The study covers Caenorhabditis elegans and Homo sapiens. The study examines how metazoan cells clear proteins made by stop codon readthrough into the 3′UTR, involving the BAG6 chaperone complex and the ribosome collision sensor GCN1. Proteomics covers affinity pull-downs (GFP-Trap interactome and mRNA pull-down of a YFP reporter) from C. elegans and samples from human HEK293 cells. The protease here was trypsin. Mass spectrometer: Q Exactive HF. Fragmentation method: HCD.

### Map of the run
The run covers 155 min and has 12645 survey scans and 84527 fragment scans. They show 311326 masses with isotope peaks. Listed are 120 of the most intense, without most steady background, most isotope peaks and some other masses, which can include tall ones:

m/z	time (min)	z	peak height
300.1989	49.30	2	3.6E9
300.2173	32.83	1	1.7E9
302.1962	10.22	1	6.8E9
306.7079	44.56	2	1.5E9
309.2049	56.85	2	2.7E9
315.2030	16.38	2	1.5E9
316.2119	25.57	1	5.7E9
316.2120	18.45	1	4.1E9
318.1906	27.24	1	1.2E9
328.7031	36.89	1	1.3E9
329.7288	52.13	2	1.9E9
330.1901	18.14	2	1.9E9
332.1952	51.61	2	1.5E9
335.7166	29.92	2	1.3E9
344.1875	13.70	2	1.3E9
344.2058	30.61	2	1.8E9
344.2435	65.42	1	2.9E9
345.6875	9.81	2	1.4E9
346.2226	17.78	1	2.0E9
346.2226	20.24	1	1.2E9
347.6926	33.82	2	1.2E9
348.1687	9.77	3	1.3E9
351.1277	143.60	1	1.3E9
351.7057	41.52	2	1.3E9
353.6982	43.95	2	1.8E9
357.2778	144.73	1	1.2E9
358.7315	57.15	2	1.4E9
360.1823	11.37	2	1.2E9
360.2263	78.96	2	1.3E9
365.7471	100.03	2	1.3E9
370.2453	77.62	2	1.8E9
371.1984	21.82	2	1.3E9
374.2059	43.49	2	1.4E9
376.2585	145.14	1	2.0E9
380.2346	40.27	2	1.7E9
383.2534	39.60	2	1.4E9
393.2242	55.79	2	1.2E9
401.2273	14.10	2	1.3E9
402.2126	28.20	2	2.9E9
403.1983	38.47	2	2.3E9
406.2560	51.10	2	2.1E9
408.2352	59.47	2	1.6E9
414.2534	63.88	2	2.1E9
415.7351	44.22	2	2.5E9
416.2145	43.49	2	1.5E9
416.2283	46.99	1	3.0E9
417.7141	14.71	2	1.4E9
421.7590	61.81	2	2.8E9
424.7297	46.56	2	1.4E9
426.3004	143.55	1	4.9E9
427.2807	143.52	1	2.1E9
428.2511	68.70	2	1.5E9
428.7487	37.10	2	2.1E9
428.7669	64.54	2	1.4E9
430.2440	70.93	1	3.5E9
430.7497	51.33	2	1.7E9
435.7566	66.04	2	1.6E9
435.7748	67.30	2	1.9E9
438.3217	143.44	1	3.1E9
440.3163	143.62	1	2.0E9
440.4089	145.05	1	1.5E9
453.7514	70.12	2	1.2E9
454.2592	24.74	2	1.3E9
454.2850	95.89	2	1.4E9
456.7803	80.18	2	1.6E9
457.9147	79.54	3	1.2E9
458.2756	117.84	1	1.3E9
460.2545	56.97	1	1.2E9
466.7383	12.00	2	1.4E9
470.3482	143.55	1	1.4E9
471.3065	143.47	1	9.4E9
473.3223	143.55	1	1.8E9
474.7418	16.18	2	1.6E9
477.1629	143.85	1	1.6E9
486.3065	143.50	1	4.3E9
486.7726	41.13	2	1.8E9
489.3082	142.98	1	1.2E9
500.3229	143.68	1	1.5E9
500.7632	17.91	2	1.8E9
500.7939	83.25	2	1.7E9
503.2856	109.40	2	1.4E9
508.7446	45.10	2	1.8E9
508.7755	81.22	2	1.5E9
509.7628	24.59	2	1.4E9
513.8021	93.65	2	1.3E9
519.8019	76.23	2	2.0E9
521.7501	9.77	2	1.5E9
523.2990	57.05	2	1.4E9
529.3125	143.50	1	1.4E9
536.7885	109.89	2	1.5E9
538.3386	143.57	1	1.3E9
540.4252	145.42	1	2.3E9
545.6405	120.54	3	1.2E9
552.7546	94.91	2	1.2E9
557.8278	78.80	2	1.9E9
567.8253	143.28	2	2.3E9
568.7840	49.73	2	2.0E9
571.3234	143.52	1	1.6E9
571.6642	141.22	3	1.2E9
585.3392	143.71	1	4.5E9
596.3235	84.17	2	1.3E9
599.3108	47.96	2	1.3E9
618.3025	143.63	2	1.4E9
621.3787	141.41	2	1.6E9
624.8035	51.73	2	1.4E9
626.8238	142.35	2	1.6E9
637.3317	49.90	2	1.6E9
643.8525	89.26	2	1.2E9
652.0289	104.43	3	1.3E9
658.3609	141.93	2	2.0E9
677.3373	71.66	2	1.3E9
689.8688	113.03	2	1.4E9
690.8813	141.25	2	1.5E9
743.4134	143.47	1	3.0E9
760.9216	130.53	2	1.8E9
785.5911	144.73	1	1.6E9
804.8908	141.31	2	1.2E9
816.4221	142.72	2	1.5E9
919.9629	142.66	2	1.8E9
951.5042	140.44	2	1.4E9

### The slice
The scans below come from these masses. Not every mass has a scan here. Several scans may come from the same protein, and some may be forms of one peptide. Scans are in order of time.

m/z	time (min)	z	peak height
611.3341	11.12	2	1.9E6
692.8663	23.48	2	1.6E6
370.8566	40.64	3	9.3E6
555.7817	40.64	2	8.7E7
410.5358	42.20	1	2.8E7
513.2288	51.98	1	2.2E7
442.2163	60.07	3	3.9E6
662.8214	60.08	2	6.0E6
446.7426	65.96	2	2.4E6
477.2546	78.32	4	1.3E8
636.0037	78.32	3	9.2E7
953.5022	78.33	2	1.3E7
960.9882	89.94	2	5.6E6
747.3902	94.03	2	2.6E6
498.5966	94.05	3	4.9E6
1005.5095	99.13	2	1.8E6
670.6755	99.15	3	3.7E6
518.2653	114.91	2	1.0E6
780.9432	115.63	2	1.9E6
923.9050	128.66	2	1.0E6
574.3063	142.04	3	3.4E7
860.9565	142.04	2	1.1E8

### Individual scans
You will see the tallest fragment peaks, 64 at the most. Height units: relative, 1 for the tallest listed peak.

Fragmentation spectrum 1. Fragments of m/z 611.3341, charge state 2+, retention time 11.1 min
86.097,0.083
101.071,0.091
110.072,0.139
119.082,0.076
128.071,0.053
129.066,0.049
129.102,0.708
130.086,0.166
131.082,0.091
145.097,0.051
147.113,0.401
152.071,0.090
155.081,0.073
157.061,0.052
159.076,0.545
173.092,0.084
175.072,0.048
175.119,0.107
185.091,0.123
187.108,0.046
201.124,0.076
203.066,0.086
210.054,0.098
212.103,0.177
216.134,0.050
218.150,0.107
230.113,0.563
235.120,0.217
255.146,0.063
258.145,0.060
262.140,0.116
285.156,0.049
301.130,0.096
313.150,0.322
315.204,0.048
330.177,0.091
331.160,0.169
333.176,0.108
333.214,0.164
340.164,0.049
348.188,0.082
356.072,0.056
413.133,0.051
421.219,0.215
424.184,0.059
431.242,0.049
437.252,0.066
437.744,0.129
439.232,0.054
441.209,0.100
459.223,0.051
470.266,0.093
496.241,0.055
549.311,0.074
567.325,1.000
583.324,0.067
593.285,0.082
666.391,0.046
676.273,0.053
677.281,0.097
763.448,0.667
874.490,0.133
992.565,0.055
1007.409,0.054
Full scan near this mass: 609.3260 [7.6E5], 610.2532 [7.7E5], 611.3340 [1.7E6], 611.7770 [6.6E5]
Interpreted peaks:
101.071	immonium Q
110.072	immonium H
129.066	GA internal
129.102	y1-H2O
130.086	y1-NH3
131.082	a2
145.097	AT-CO internal
147.113	y1
155.081	AT-H2O internal
159.076	b2
173.092	AT internal
212.103	b3-H2O
230.113	b3
235.120	PH internal
313.150	b4-H2O
315.204	y2-H2O
331.160	b4
333.214	y2
421.219	PHK[+58.0055] internal
431.242	PVPH internal
437.744	y7-NH3^2+
441.209	b5-H2O
459.223	b5
470.266	y3
549.311	y4-H2O
567.325	y4
666.391	y5
763.448	y6
874.490	y7-NH3
992.565	y8
Assignment: TGATQPVPHK[+58.0055]K (0.75)
From: Small ribosomal subunit protein eS8 (rps-8, P48156), if the peptide is right

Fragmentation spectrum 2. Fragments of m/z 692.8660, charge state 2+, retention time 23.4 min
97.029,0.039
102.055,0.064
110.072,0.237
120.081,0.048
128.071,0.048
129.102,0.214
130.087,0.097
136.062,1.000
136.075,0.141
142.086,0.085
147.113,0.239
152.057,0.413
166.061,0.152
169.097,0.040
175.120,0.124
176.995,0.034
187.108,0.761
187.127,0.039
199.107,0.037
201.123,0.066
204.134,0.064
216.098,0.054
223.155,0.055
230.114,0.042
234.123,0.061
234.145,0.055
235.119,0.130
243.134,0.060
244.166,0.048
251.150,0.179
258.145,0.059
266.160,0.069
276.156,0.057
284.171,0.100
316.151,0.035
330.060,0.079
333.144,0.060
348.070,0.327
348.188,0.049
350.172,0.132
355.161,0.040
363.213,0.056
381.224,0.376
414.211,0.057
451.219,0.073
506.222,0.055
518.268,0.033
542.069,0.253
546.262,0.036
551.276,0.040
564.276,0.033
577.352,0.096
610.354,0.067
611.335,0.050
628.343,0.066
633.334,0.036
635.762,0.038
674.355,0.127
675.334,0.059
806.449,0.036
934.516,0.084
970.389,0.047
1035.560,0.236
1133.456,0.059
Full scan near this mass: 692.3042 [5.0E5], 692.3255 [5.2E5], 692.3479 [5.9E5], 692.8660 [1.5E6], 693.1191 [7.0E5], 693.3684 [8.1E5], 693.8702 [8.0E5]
Interpreted peaks:
110.072	immonium H
129.102	y1-H2O
130.087	y1-NH3
136.075	immonium Y
147.113	y1
230.114	TGA internal
266.160	y2-H2O
284.171	y2
333.144	b2-NH3
350.172	b2
363.213	y3-H2O
381.224	y3
451.219	b3
551.276	b10^2+
577.352	y5
611.335	y11^2+
806.449	y7
934.516	y9
1035.560	y10
Assignment: YK[+58.0055]TGATQPVPHK (0.75)
From: Small ribosomal subunit protein eS8 (rps-8, P48156), if the peptide is right

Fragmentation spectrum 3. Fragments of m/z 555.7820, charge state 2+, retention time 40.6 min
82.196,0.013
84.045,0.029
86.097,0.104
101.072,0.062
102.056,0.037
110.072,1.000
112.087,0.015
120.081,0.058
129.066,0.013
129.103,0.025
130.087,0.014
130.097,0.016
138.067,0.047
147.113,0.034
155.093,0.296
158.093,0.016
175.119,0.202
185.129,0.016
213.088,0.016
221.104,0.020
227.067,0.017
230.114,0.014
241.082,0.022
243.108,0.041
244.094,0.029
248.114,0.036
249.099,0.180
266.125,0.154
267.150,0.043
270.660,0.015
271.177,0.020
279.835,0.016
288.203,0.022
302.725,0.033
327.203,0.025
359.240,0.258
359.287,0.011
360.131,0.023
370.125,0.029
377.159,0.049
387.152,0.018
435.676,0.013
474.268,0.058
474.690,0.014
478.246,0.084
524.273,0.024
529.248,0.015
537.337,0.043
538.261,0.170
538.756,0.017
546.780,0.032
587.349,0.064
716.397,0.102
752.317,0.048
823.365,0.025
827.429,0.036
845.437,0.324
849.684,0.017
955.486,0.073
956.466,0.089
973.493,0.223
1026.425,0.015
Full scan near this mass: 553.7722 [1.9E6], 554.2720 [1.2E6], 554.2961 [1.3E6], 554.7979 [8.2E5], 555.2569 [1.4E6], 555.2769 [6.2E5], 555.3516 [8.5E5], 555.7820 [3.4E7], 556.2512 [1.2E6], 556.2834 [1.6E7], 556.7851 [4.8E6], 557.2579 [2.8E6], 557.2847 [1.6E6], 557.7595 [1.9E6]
Interpreted peaks:
84.045	immonium E-H2O
86.097	immonium L/I
101.072	immonium Q
102.056	immonium E
110.072	immonium H
112.087	immonium R-NH3
158.093	y1-NH3
175.119	y1
185.129	AL internal
248.114	b2-H2O
249.099	b2-NH3
266.125	b2
271.177	y2-NH3
288.203	y2
359.240	y3
377.159	b3-H2O
387.152	QEE internal
474.268	y4
478.246	y8-H2O^2+
546.780	parent-H2O^2+
587.349	y5
716.397	y6
752.317	b6
823.365	b7
827.429	y7-H2O
845.437	y7
955.486	y8-H2O
956.466	y8-NH3
973.493	y8
Assignment: HQEELDALR (0.99)
From: Ribosome-binding protein 1 (tcc-1, Q9GRZ9)

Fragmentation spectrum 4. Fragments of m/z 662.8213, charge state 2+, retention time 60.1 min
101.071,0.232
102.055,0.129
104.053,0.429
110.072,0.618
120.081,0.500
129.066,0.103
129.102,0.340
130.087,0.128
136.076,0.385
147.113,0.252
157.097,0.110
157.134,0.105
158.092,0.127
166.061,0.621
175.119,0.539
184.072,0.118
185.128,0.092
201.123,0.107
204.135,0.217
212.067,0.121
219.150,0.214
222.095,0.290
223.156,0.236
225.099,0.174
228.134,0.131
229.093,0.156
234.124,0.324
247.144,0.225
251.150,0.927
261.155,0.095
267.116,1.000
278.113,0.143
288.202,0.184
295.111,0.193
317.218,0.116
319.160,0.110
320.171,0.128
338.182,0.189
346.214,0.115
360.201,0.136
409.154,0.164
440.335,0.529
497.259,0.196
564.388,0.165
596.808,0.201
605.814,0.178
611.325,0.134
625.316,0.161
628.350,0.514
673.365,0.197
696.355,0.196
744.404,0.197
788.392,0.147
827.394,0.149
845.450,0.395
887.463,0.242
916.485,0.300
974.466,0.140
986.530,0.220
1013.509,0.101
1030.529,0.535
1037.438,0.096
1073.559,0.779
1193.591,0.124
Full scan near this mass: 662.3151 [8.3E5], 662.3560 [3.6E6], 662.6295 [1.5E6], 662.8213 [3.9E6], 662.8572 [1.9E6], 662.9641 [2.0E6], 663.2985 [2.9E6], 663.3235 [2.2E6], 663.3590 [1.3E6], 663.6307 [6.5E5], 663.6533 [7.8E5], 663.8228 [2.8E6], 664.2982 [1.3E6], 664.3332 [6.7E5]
Interpreted peaks:
102.055	immonium E
104.053	immonium M
136.076	immonium Y
158.092	y1-NH3
175.119	y1
267.116	a2
295.111	b2
409.154	b3
744.404	y6
845.450	y7
916.485	y8
1013.509	y9-NH3
1030.529	y9
1193.591	y10
Assignment: MYNATNNELVR (0.98)
From: Small ribosomal subunit protein eS8 (rps-8, P48156)

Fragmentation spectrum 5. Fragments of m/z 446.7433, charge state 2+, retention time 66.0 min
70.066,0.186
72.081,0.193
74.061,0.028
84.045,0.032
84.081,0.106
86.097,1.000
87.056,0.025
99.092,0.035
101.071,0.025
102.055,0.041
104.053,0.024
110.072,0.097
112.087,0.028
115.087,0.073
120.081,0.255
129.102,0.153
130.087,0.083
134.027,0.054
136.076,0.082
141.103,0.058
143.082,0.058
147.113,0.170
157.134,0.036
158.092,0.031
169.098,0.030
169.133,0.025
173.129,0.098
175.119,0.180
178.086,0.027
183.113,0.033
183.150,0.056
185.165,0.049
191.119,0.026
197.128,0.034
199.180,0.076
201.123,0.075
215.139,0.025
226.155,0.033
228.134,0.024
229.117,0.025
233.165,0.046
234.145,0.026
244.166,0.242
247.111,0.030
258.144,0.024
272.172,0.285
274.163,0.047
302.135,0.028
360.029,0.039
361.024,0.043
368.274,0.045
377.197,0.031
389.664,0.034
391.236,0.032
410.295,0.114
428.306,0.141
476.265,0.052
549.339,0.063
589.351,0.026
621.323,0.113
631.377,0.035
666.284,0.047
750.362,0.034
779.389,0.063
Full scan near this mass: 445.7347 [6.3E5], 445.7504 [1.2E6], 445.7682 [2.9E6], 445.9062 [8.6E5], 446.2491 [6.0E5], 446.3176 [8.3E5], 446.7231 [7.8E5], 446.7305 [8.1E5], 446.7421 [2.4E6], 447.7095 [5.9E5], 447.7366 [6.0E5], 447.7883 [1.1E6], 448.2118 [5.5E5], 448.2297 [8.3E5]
Interpreted peaks:
70.066	immonium P
72.081	immonium V
84.081	immonium K-NH3
86.097	immonium L/I
120.081	immonium F
129.102	y1-H2O
130.087	y1-NH3
147.113	y1
173.129	a2
183.113	b2-H2O
201.123	b2
226.155	y2-H2O
244.166	y2
302.135	SDV internal
391.236	y3
779.389	y7
Assignment: LSSDVFPK (0.95)
From: DreBriN 1/DreBriN-like (Where Drebrin is from Developmentally REgulated BRaIN protein) family homolog (dbn-1, Q9XUT0)

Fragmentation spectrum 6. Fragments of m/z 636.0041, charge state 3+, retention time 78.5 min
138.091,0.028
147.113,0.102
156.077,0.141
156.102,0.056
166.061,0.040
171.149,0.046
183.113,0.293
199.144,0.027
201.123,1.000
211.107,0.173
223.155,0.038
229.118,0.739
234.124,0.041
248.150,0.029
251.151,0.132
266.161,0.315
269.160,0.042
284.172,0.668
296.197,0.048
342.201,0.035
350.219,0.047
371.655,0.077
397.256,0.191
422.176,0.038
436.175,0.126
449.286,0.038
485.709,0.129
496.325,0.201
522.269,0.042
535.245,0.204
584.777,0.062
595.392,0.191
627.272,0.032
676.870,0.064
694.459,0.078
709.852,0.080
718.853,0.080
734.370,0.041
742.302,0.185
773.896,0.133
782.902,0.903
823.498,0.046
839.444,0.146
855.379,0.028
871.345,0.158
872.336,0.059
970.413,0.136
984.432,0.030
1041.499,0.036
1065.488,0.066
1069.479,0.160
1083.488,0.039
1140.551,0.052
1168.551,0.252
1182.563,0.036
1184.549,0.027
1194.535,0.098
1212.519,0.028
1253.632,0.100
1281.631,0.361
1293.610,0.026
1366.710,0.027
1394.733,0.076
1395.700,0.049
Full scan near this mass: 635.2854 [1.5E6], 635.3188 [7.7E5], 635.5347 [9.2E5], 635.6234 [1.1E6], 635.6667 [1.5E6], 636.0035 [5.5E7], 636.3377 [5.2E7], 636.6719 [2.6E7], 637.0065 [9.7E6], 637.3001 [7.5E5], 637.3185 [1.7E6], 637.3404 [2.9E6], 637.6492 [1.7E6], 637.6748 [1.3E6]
Interpreted peaks:
147.113	y1
171.149	VV-CO internal
199.144	VV internal
201.123	a2
211.107	b2-H2O
223.155	IH-CO internal
229.118	b2
251.151	IH internal
266.161	y2-H2O
284.172	y2
342.201	b3
350.219	VIH internal
397.256	y3
449.286	VVIH internal
496.325	y4
522.269	y13^3+
595.392	y5
627.272	PDREE internal
676.870	y11^2+
694.459	y6
734.370	y12^2+
742.302	PDREED internal
773.896	y13-H2O^2+
782.902	y13^2+
823.498	y7
839.444	y14^2+
1065.488	b9-H2O
1083.488	b9
1194.535	b10-H2O
1293.610	b11-H2O
Assignment: EVIPDREEDEVVVIHK (0.99)
From: Hyaluronan/mRNA-binding protein domain-containing protein (vig-1, H2KYR1)

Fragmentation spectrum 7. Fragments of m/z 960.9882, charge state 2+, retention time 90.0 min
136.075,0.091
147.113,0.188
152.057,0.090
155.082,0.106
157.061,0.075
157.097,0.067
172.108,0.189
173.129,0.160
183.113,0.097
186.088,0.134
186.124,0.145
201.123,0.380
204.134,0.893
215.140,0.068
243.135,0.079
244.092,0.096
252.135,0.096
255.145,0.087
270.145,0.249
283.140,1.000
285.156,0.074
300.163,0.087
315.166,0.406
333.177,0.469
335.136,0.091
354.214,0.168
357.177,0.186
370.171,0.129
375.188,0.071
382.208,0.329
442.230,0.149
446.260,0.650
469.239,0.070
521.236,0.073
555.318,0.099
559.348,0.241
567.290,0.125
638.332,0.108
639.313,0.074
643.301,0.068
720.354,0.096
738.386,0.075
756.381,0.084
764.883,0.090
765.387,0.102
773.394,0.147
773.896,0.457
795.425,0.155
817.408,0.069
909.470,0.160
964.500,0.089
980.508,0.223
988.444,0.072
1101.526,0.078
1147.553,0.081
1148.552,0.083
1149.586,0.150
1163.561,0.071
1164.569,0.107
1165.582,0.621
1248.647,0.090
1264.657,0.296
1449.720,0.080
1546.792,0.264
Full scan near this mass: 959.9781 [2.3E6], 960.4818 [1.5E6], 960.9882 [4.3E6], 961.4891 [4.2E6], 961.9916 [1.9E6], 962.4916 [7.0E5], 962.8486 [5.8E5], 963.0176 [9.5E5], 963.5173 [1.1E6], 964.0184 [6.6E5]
Interpreted peaks: -
Assignment: unidentified

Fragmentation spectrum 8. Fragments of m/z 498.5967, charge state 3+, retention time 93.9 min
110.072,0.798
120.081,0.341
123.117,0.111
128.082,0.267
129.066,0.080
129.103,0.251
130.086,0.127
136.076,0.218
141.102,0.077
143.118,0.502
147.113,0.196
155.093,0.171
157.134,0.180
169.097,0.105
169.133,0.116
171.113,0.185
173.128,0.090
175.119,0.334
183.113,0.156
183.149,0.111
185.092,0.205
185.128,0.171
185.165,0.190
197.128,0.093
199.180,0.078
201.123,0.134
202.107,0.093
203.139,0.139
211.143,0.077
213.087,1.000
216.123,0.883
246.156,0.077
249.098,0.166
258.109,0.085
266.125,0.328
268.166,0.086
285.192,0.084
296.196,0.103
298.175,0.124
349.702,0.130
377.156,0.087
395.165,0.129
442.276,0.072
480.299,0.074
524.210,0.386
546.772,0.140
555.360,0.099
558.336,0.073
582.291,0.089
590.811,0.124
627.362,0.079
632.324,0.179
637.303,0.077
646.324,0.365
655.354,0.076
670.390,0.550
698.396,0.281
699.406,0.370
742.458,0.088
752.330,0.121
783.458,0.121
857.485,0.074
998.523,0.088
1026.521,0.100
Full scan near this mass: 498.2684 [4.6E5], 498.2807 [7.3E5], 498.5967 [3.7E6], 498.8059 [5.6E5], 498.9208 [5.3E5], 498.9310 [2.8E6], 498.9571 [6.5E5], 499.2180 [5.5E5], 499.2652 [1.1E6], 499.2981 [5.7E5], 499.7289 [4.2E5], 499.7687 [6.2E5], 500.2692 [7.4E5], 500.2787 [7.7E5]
Compared with scan 3, this peptide measures about 383.22 Da heavier. The peaks in common include that scan's b2. Shifted by that mass: scan 3's y1 to 558.336 (y5 here), y3 to 742.458 (y7 here), y4 to 857.485 (y8 here).
Interpreted peaks:
110.072	immonium H
185.128	y2-H2O
203.139	y2
249.098	b2-NH3
266.125	b2
377.156	b3-H2O
395.165	b3
524.210	b4
546.772	b9^2+
558.336	y5
582.291	b10^2+
646.324	b11^2+
742.458	y7
857.485	y8
Assignment: HQEELDALRAQLA (0.99)
From: Ribosome-binding protein 1 (tcc-1, Q9GRZ9)

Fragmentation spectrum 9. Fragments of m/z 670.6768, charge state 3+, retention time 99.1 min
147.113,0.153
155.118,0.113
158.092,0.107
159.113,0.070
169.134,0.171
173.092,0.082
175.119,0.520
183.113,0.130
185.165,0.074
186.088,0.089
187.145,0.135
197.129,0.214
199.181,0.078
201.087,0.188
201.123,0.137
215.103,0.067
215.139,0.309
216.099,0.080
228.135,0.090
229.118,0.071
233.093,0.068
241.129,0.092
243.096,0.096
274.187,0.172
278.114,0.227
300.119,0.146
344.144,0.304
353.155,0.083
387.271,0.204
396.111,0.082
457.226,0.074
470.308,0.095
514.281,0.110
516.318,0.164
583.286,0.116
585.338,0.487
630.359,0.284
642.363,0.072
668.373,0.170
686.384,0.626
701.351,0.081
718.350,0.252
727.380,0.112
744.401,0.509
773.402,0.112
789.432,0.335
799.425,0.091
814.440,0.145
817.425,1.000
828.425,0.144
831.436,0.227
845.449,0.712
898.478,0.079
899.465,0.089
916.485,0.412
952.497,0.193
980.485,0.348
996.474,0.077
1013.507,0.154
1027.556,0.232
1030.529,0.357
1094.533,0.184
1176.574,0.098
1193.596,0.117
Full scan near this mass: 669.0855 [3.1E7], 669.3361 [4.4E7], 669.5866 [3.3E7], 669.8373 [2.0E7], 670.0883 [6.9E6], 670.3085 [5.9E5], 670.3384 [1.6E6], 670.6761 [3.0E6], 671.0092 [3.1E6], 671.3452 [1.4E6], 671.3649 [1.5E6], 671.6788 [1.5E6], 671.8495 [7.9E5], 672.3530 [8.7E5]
Relative to scan 4, the neutral mass is about 685.38 Da heavier. Recurring here: that scan's y1, y6, y7, y8, y9 and y10. Shifted by that mass: scan 4's b2 to 980.485 (b8 here), b3 to 1094.533 (b9 here).
Interpreted peaks:
158.092	y1-NH3
173.092	AT internal
175.119	y1
186.088	NA internal
215.103	VD internal
216.099	TN internal
241.129	b2-NH3
274.187	y2
278.114	YN internal
387.271	y3
470.308	b4
516.318	y4
583.286	b10^2+
585.338	b5
630.359	y5
668.373	b6-H2O
686.384	b6
727.380	y6-NH3
744.401	y6
789.432	a7
817.425	b7
828.425	y7-NH3
845.449	y7
898.478	y8-H2O
899.465	y8-NH3
916.485	y8
952.497	a8
980.485	b8
1013.507	y9-NH3
1030.529	y9
1094.533	b9
1176.574	y10-NH3
1193.596	y10
Assignment: TRIVDTMYNATNNELVR (0.99)
From: Small ribosomal subunit protein eS8 (rps-8, P48156)

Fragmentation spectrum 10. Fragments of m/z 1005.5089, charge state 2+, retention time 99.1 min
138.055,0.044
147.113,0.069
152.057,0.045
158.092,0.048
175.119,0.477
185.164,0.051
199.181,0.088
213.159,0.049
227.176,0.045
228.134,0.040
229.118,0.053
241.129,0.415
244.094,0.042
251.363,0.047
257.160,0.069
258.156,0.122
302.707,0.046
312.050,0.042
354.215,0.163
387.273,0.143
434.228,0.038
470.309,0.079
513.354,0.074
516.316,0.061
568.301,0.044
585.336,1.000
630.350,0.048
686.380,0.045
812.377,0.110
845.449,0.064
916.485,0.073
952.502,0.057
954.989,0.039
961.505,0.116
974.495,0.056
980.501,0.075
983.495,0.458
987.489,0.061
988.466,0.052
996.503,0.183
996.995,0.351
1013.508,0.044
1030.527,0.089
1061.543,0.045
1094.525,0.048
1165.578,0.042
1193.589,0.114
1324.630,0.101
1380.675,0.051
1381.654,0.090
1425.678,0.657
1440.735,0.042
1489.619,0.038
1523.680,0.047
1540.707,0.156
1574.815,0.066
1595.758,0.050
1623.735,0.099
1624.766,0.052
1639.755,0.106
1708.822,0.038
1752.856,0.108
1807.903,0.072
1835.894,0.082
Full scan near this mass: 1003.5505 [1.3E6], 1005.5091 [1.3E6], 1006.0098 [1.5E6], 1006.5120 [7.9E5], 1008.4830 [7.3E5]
Same neutral mass as scan 9, in a different charge state and at about the same time. Recurring here: that scan's b9, y1, y3, y4, y7, y8, y9 and y10.
Interpreted peaks:
158.092	y1-NH3
175.119	y1
185.164	IV-CO internal
213.159	IV internal
241.129	b2-NH3
244.094	NE internal
257.160	y2-NH3
258.156	b2
354.215	b3-NH3
387.273	y3
470.309	b4
516.316	y4
585.336	b5
686.380	b6
812.377	b14^2+
845.449	y7
916.485	y8
954.989	y16^2+
996.503	parent-H2O^2+
996.995	parent-NH3^2+
1013.508	y9-NH3
1030.527	y9
1094.525	b9
1193.589	y10
1324.630	y11
1425.678	y12
1523.680	y13-NH3
1540.707	y13
1595.758	a14
1623.735	b14
1752.856	y15
1807.903	a16
1835.894	b16
Assignment: TRIVDTMYNATNNELVR (0.99)
From: Small ribosomal subunit protein eS8 (rps-8, P48156)

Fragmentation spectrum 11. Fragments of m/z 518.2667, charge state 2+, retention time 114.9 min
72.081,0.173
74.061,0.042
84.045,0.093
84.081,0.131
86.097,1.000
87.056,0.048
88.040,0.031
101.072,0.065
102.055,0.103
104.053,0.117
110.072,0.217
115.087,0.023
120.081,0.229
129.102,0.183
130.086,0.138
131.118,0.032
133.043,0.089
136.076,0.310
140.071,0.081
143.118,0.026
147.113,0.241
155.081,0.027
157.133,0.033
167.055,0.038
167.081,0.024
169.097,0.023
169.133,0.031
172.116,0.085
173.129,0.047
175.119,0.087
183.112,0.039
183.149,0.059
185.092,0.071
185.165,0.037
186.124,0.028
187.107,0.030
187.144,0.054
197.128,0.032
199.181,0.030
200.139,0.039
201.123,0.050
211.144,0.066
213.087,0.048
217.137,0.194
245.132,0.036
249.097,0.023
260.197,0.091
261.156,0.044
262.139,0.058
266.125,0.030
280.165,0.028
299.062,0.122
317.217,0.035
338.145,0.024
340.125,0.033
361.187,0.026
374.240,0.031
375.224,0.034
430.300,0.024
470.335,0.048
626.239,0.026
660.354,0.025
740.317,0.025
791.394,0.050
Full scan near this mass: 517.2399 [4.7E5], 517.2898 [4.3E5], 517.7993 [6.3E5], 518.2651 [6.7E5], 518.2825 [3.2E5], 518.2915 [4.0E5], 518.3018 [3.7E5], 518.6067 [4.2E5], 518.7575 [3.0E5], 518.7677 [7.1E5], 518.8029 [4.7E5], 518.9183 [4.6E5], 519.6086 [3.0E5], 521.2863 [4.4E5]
Interpreted peaks:
84.081	immonium K-NH3
86.097	immonium L/I
88.040	immonium D
104.053	immonium M
129.102	y1-H2O
130.086	y1-NH3
147.113	y1
217.137	a2
245.132	b2
260.197	y2
317.217	y3
430.300	y4
660.354	y6
791.394	y7
Assignment: MLMDDLGIK (0.99)
From: ATPase N2B (C30F12.2, Q95YE1)

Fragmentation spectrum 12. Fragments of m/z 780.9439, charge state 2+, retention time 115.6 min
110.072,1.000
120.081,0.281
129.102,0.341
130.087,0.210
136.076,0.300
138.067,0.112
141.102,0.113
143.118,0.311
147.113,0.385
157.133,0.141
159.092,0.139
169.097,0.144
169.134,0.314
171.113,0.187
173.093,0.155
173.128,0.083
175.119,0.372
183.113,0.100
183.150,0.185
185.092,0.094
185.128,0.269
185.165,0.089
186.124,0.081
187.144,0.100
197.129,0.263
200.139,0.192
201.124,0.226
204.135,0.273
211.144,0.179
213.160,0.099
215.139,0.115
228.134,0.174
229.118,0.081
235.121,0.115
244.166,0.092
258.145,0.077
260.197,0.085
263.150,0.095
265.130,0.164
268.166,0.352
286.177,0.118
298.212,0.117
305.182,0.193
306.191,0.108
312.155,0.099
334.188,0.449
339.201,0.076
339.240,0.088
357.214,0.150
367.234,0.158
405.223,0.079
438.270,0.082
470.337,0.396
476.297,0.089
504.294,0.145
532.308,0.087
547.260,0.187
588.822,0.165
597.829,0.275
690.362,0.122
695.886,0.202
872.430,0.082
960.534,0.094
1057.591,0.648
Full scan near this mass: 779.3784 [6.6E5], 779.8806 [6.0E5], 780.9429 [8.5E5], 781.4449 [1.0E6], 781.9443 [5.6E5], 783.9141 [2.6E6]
Interpreted peaks:
110.072	immonium H
129.102	y1-H2O
130.087	y1-NH3
143.118	a2
147.113	y1
171.113	b2
186.124	y2-H2O
204.135	y2
268.166	b3
305.182	y3
334.188	PVH internal
339.240	a4
367.234	b4
476.297	a5
504.294	b5
532.308	y5
588.822	y11-H2O^2+
597.829	y11^2+
695.886	y13^2+
960.534	y9
1057.591	y10
Assignment: AVPVHPSDILNLTGK (0.99)
From: BgtE (CELE_Y54G9A.5, Q9XWG8)

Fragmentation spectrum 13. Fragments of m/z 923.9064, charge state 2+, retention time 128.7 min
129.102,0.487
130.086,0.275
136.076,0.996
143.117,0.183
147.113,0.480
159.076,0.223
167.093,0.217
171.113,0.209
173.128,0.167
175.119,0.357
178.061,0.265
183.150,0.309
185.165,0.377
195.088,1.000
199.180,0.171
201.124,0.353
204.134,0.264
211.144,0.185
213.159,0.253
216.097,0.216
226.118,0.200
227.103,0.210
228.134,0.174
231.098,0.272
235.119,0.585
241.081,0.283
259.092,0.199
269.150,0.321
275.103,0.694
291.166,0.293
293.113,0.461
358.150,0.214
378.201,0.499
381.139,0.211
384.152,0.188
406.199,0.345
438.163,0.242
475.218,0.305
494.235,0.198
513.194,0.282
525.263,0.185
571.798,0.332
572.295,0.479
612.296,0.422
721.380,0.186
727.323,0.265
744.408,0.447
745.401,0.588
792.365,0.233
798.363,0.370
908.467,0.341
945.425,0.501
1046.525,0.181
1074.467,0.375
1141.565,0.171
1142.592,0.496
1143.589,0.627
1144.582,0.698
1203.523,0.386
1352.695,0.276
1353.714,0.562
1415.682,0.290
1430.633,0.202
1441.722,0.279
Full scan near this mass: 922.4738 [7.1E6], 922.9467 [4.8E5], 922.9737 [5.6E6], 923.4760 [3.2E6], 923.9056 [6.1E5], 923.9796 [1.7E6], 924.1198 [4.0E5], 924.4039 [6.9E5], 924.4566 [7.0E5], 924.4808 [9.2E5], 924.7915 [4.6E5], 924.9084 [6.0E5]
Interpreted peaks:
129.102	y1-H2O
130.086	y1-NH3
147.113	y1
204.134	y2
216.097	GTG internal
228.134	GGL internal
231.098	a2
241.081	b2-H2O
259.092	b2
291.166	y3
378.201	y4
513.194	b6-H2O
525.263	y5
612.296	y6
727.323	y7
798.363	y8
945.425	y9
1074.467	y10
1203.523	y11
1430.633	y14
Assignment: EEGTGGLEEFADSFSSGK (0.99)
From: DreBriN 1/DreBriN-like (Where Drebrin is from Developmentally REgulated BRaIN protein) family homolog (dbn-1, Q9XUT0)

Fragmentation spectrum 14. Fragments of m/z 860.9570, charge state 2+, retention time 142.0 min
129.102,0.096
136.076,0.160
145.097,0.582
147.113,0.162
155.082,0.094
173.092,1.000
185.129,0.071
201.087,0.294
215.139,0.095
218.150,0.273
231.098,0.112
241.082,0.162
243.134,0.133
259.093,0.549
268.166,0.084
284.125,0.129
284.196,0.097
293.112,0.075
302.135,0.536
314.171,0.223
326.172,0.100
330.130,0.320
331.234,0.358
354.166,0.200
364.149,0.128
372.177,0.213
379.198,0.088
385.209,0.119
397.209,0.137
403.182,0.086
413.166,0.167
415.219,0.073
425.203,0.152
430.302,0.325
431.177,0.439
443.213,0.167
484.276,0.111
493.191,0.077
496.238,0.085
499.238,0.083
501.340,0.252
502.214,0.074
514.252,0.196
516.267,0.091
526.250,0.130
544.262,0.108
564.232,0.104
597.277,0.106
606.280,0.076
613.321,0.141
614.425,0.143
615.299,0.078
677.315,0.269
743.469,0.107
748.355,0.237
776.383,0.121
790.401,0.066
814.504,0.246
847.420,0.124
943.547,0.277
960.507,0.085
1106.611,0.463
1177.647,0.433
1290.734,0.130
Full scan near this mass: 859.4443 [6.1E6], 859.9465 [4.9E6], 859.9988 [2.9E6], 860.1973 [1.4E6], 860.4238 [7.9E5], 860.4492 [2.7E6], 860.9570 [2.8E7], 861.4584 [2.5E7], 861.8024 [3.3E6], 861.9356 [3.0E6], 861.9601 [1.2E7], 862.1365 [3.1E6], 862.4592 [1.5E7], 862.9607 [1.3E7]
Interpreted peaks:
129.102	y1-H2O
136.076	immonium Y
145.097	a2
147.113	y1
155.082	b2-H2O
173.092	b2
185.129	LA internal
201.087	AE internal
215.139	EL-CO internal
218.150	y2
231.098	EE-CO internal
241.082	EE-H2O internal
243.134	EL internal
259.093	EE internal
284.125	b3-H2O
284.196	LAV internal
293.112	YE internal
302.135	b3
314.171	ELA internal
330.130	AEE internal
331.234	y3
354.166	EEL-H2O internal
364.149	AYE internal
372.177	EEL internal
385.209	AELA internal
403.182	a4
413.166	b4-H2O
430.302	y4
431.177	b4
443.213	AEEL internal
493.191	YEAE internal
501.340	y5
516.267	a5
526.250	b5-H2O
544.262	b5
614.425	y6
615.299	b6
743.469	y7
814.504	y8
943.547	y9
1106.611	y10
1177.647	y11
1290.734	y12
Assignment: TAEELAYEAELAVLAK (0.99)
From: Hyaluronan/mRNA-binding protein domain-containing protein (vig-1, H2KYR1)

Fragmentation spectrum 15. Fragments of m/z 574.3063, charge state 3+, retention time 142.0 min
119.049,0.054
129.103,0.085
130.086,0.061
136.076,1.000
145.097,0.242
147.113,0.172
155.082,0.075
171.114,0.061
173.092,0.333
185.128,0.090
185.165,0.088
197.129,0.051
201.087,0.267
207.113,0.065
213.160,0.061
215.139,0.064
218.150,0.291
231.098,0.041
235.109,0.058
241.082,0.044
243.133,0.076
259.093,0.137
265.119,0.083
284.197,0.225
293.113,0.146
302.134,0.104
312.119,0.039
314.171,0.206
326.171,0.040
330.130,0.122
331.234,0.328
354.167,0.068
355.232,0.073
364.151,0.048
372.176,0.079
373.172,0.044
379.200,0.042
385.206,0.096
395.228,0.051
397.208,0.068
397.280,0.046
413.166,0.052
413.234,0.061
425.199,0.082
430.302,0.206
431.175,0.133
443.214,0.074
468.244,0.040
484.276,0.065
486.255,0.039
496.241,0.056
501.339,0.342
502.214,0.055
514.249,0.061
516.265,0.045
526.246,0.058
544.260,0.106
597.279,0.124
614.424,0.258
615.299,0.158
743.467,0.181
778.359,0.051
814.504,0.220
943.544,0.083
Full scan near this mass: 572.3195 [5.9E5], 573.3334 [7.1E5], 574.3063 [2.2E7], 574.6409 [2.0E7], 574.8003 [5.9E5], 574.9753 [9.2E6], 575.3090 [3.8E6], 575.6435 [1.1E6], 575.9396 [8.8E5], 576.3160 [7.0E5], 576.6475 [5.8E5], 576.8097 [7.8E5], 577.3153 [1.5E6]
Same neutral mass as scan 14, at another charge and at about the same time. The peaks in common include scan 14's y2, y3, y4, y5, y6, y7, y8 and y9.
Interpreted peaks:
129.103	y1-H2O
130.086	y1-NH3
136.076	immonium Y
145.097	a2
147.113	y1
155.082	b2-H2O
171.114	AV internal
173.092	b2
185.128	LA internal
185.165	VL-CO internal
201.087	AE internal
207.113	AY-CO internal
213.160	VL internal
215.139	EL-CO internal
218.150	y2
231.098	EE-CO internal
235.109	AY internal
241.082	EE-H2O internal
243.133	EL internal
259.093	EE internal
265.119	YE-CO internal
284.197	LAV internal
293.113	YE internal
302.134	b3
312.119	AEE-H2O internal
314.171	ELA internal
330.130	AEE internal
331.234	y3
354.167	EEL-H2O internal
355.232	AVLA internal
364.151	AYE internal
372.176	EEL internal
385.206	AELA internal
397.280	LAVL internal
413.166	b4-H2O
430.302	y4
431.175	b4
443.214	AEEL internal
501.339	y5
516.265	a5
526.246	b5-H2O
544.260	b5
614.424	y6
615.299	b6
743.467	y7
778.359	b7
814.504	y8
943.544	y9
Assignment: TAEELAYEAELAVLAK (0.99)
From: Hyaluronan/mRNA-binding protein domain-containing protein (vig-1, H2KYR1)

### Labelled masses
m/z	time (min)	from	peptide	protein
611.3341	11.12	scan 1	TGATQPVPHK[+58.0055]K (uncertain)	rps-8, if the peptide is right
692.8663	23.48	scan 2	YK[+58.0055]TGATQPVPHK (uncertain)	rps-8, if the peptide is right
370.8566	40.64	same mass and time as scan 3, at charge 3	HQEELDALR	tcc-1
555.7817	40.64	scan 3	HQEELDALR	tcc-1
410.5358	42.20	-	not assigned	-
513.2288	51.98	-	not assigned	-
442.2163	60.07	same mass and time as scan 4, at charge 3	MYNATNNELVR	rps-8
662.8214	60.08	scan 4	MYNATNNELVR	rps-8
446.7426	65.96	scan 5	LSSDVFPK	dbn-1
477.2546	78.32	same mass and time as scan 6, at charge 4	EVIPDREEDEVVVIHK	vig-1
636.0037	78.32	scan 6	EVIPDREEDEVVVIHK	vig-1
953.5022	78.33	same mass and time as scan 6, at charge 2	EVIPDREEDEVVVIHK	vig-1
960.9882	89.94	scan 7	not assigned	-
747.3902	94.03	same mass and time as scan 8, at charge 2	HQEELDALRAQLA	tcc-1
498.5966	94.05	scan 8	HQEELDALRAQLA	tcc-1
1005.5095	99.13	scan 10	TRIVDTMYNATNNELVR	rps-8
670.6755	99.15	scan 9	TRIVDTMYNATNNELVR	rps-8
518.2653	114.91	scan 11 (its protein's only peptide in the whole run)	MLMDDLGIK	C30F12.2 (rests on one peptide)
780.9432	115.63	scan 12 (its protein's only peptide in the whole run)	AVPVHPSDILNLTGK	BgtE (Q9XWG8) (rests on one peptide)
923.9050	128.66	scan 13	EEGTGGLEEFADSFSSGK	dbn-1
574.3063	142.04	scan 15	TAEELAYEAELAVLAK	vig-1
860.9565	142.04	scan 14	TAEELAYEAELAVLAK	vig-1

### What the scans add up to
- Scans 3 and 8: 2 peptides of Ribosome-binding protein 1 (tcc-1, Q9GRZ9). These scans cover residues 664-676 of its 676 residues.
- Scans 4, 9 and 10: 2 peptides of Small ribosomal subunit protein eS8 (rps-8, P48156). These scans cover residues 76-92 of its 208 residues. Scans 1 and 2 may belong here too.
- Scans 5 and 13: 2 peptides of DreBriN 1/DreBriN-like (Where Drebrin is from Developmentally REgulated BRaIN protein) family homolog (dbn-1, Q9XUT0). These scans cover residues 44-61 and 71-78 of its 643 residues.
- Scans 6, 14 and 15: 2 peptides of Hyaluronan/mRNA-binding protein domain-containing protein (vig-1, H2KYR1). These scans cover residues 236-251 and 291-306 of its 378 residues.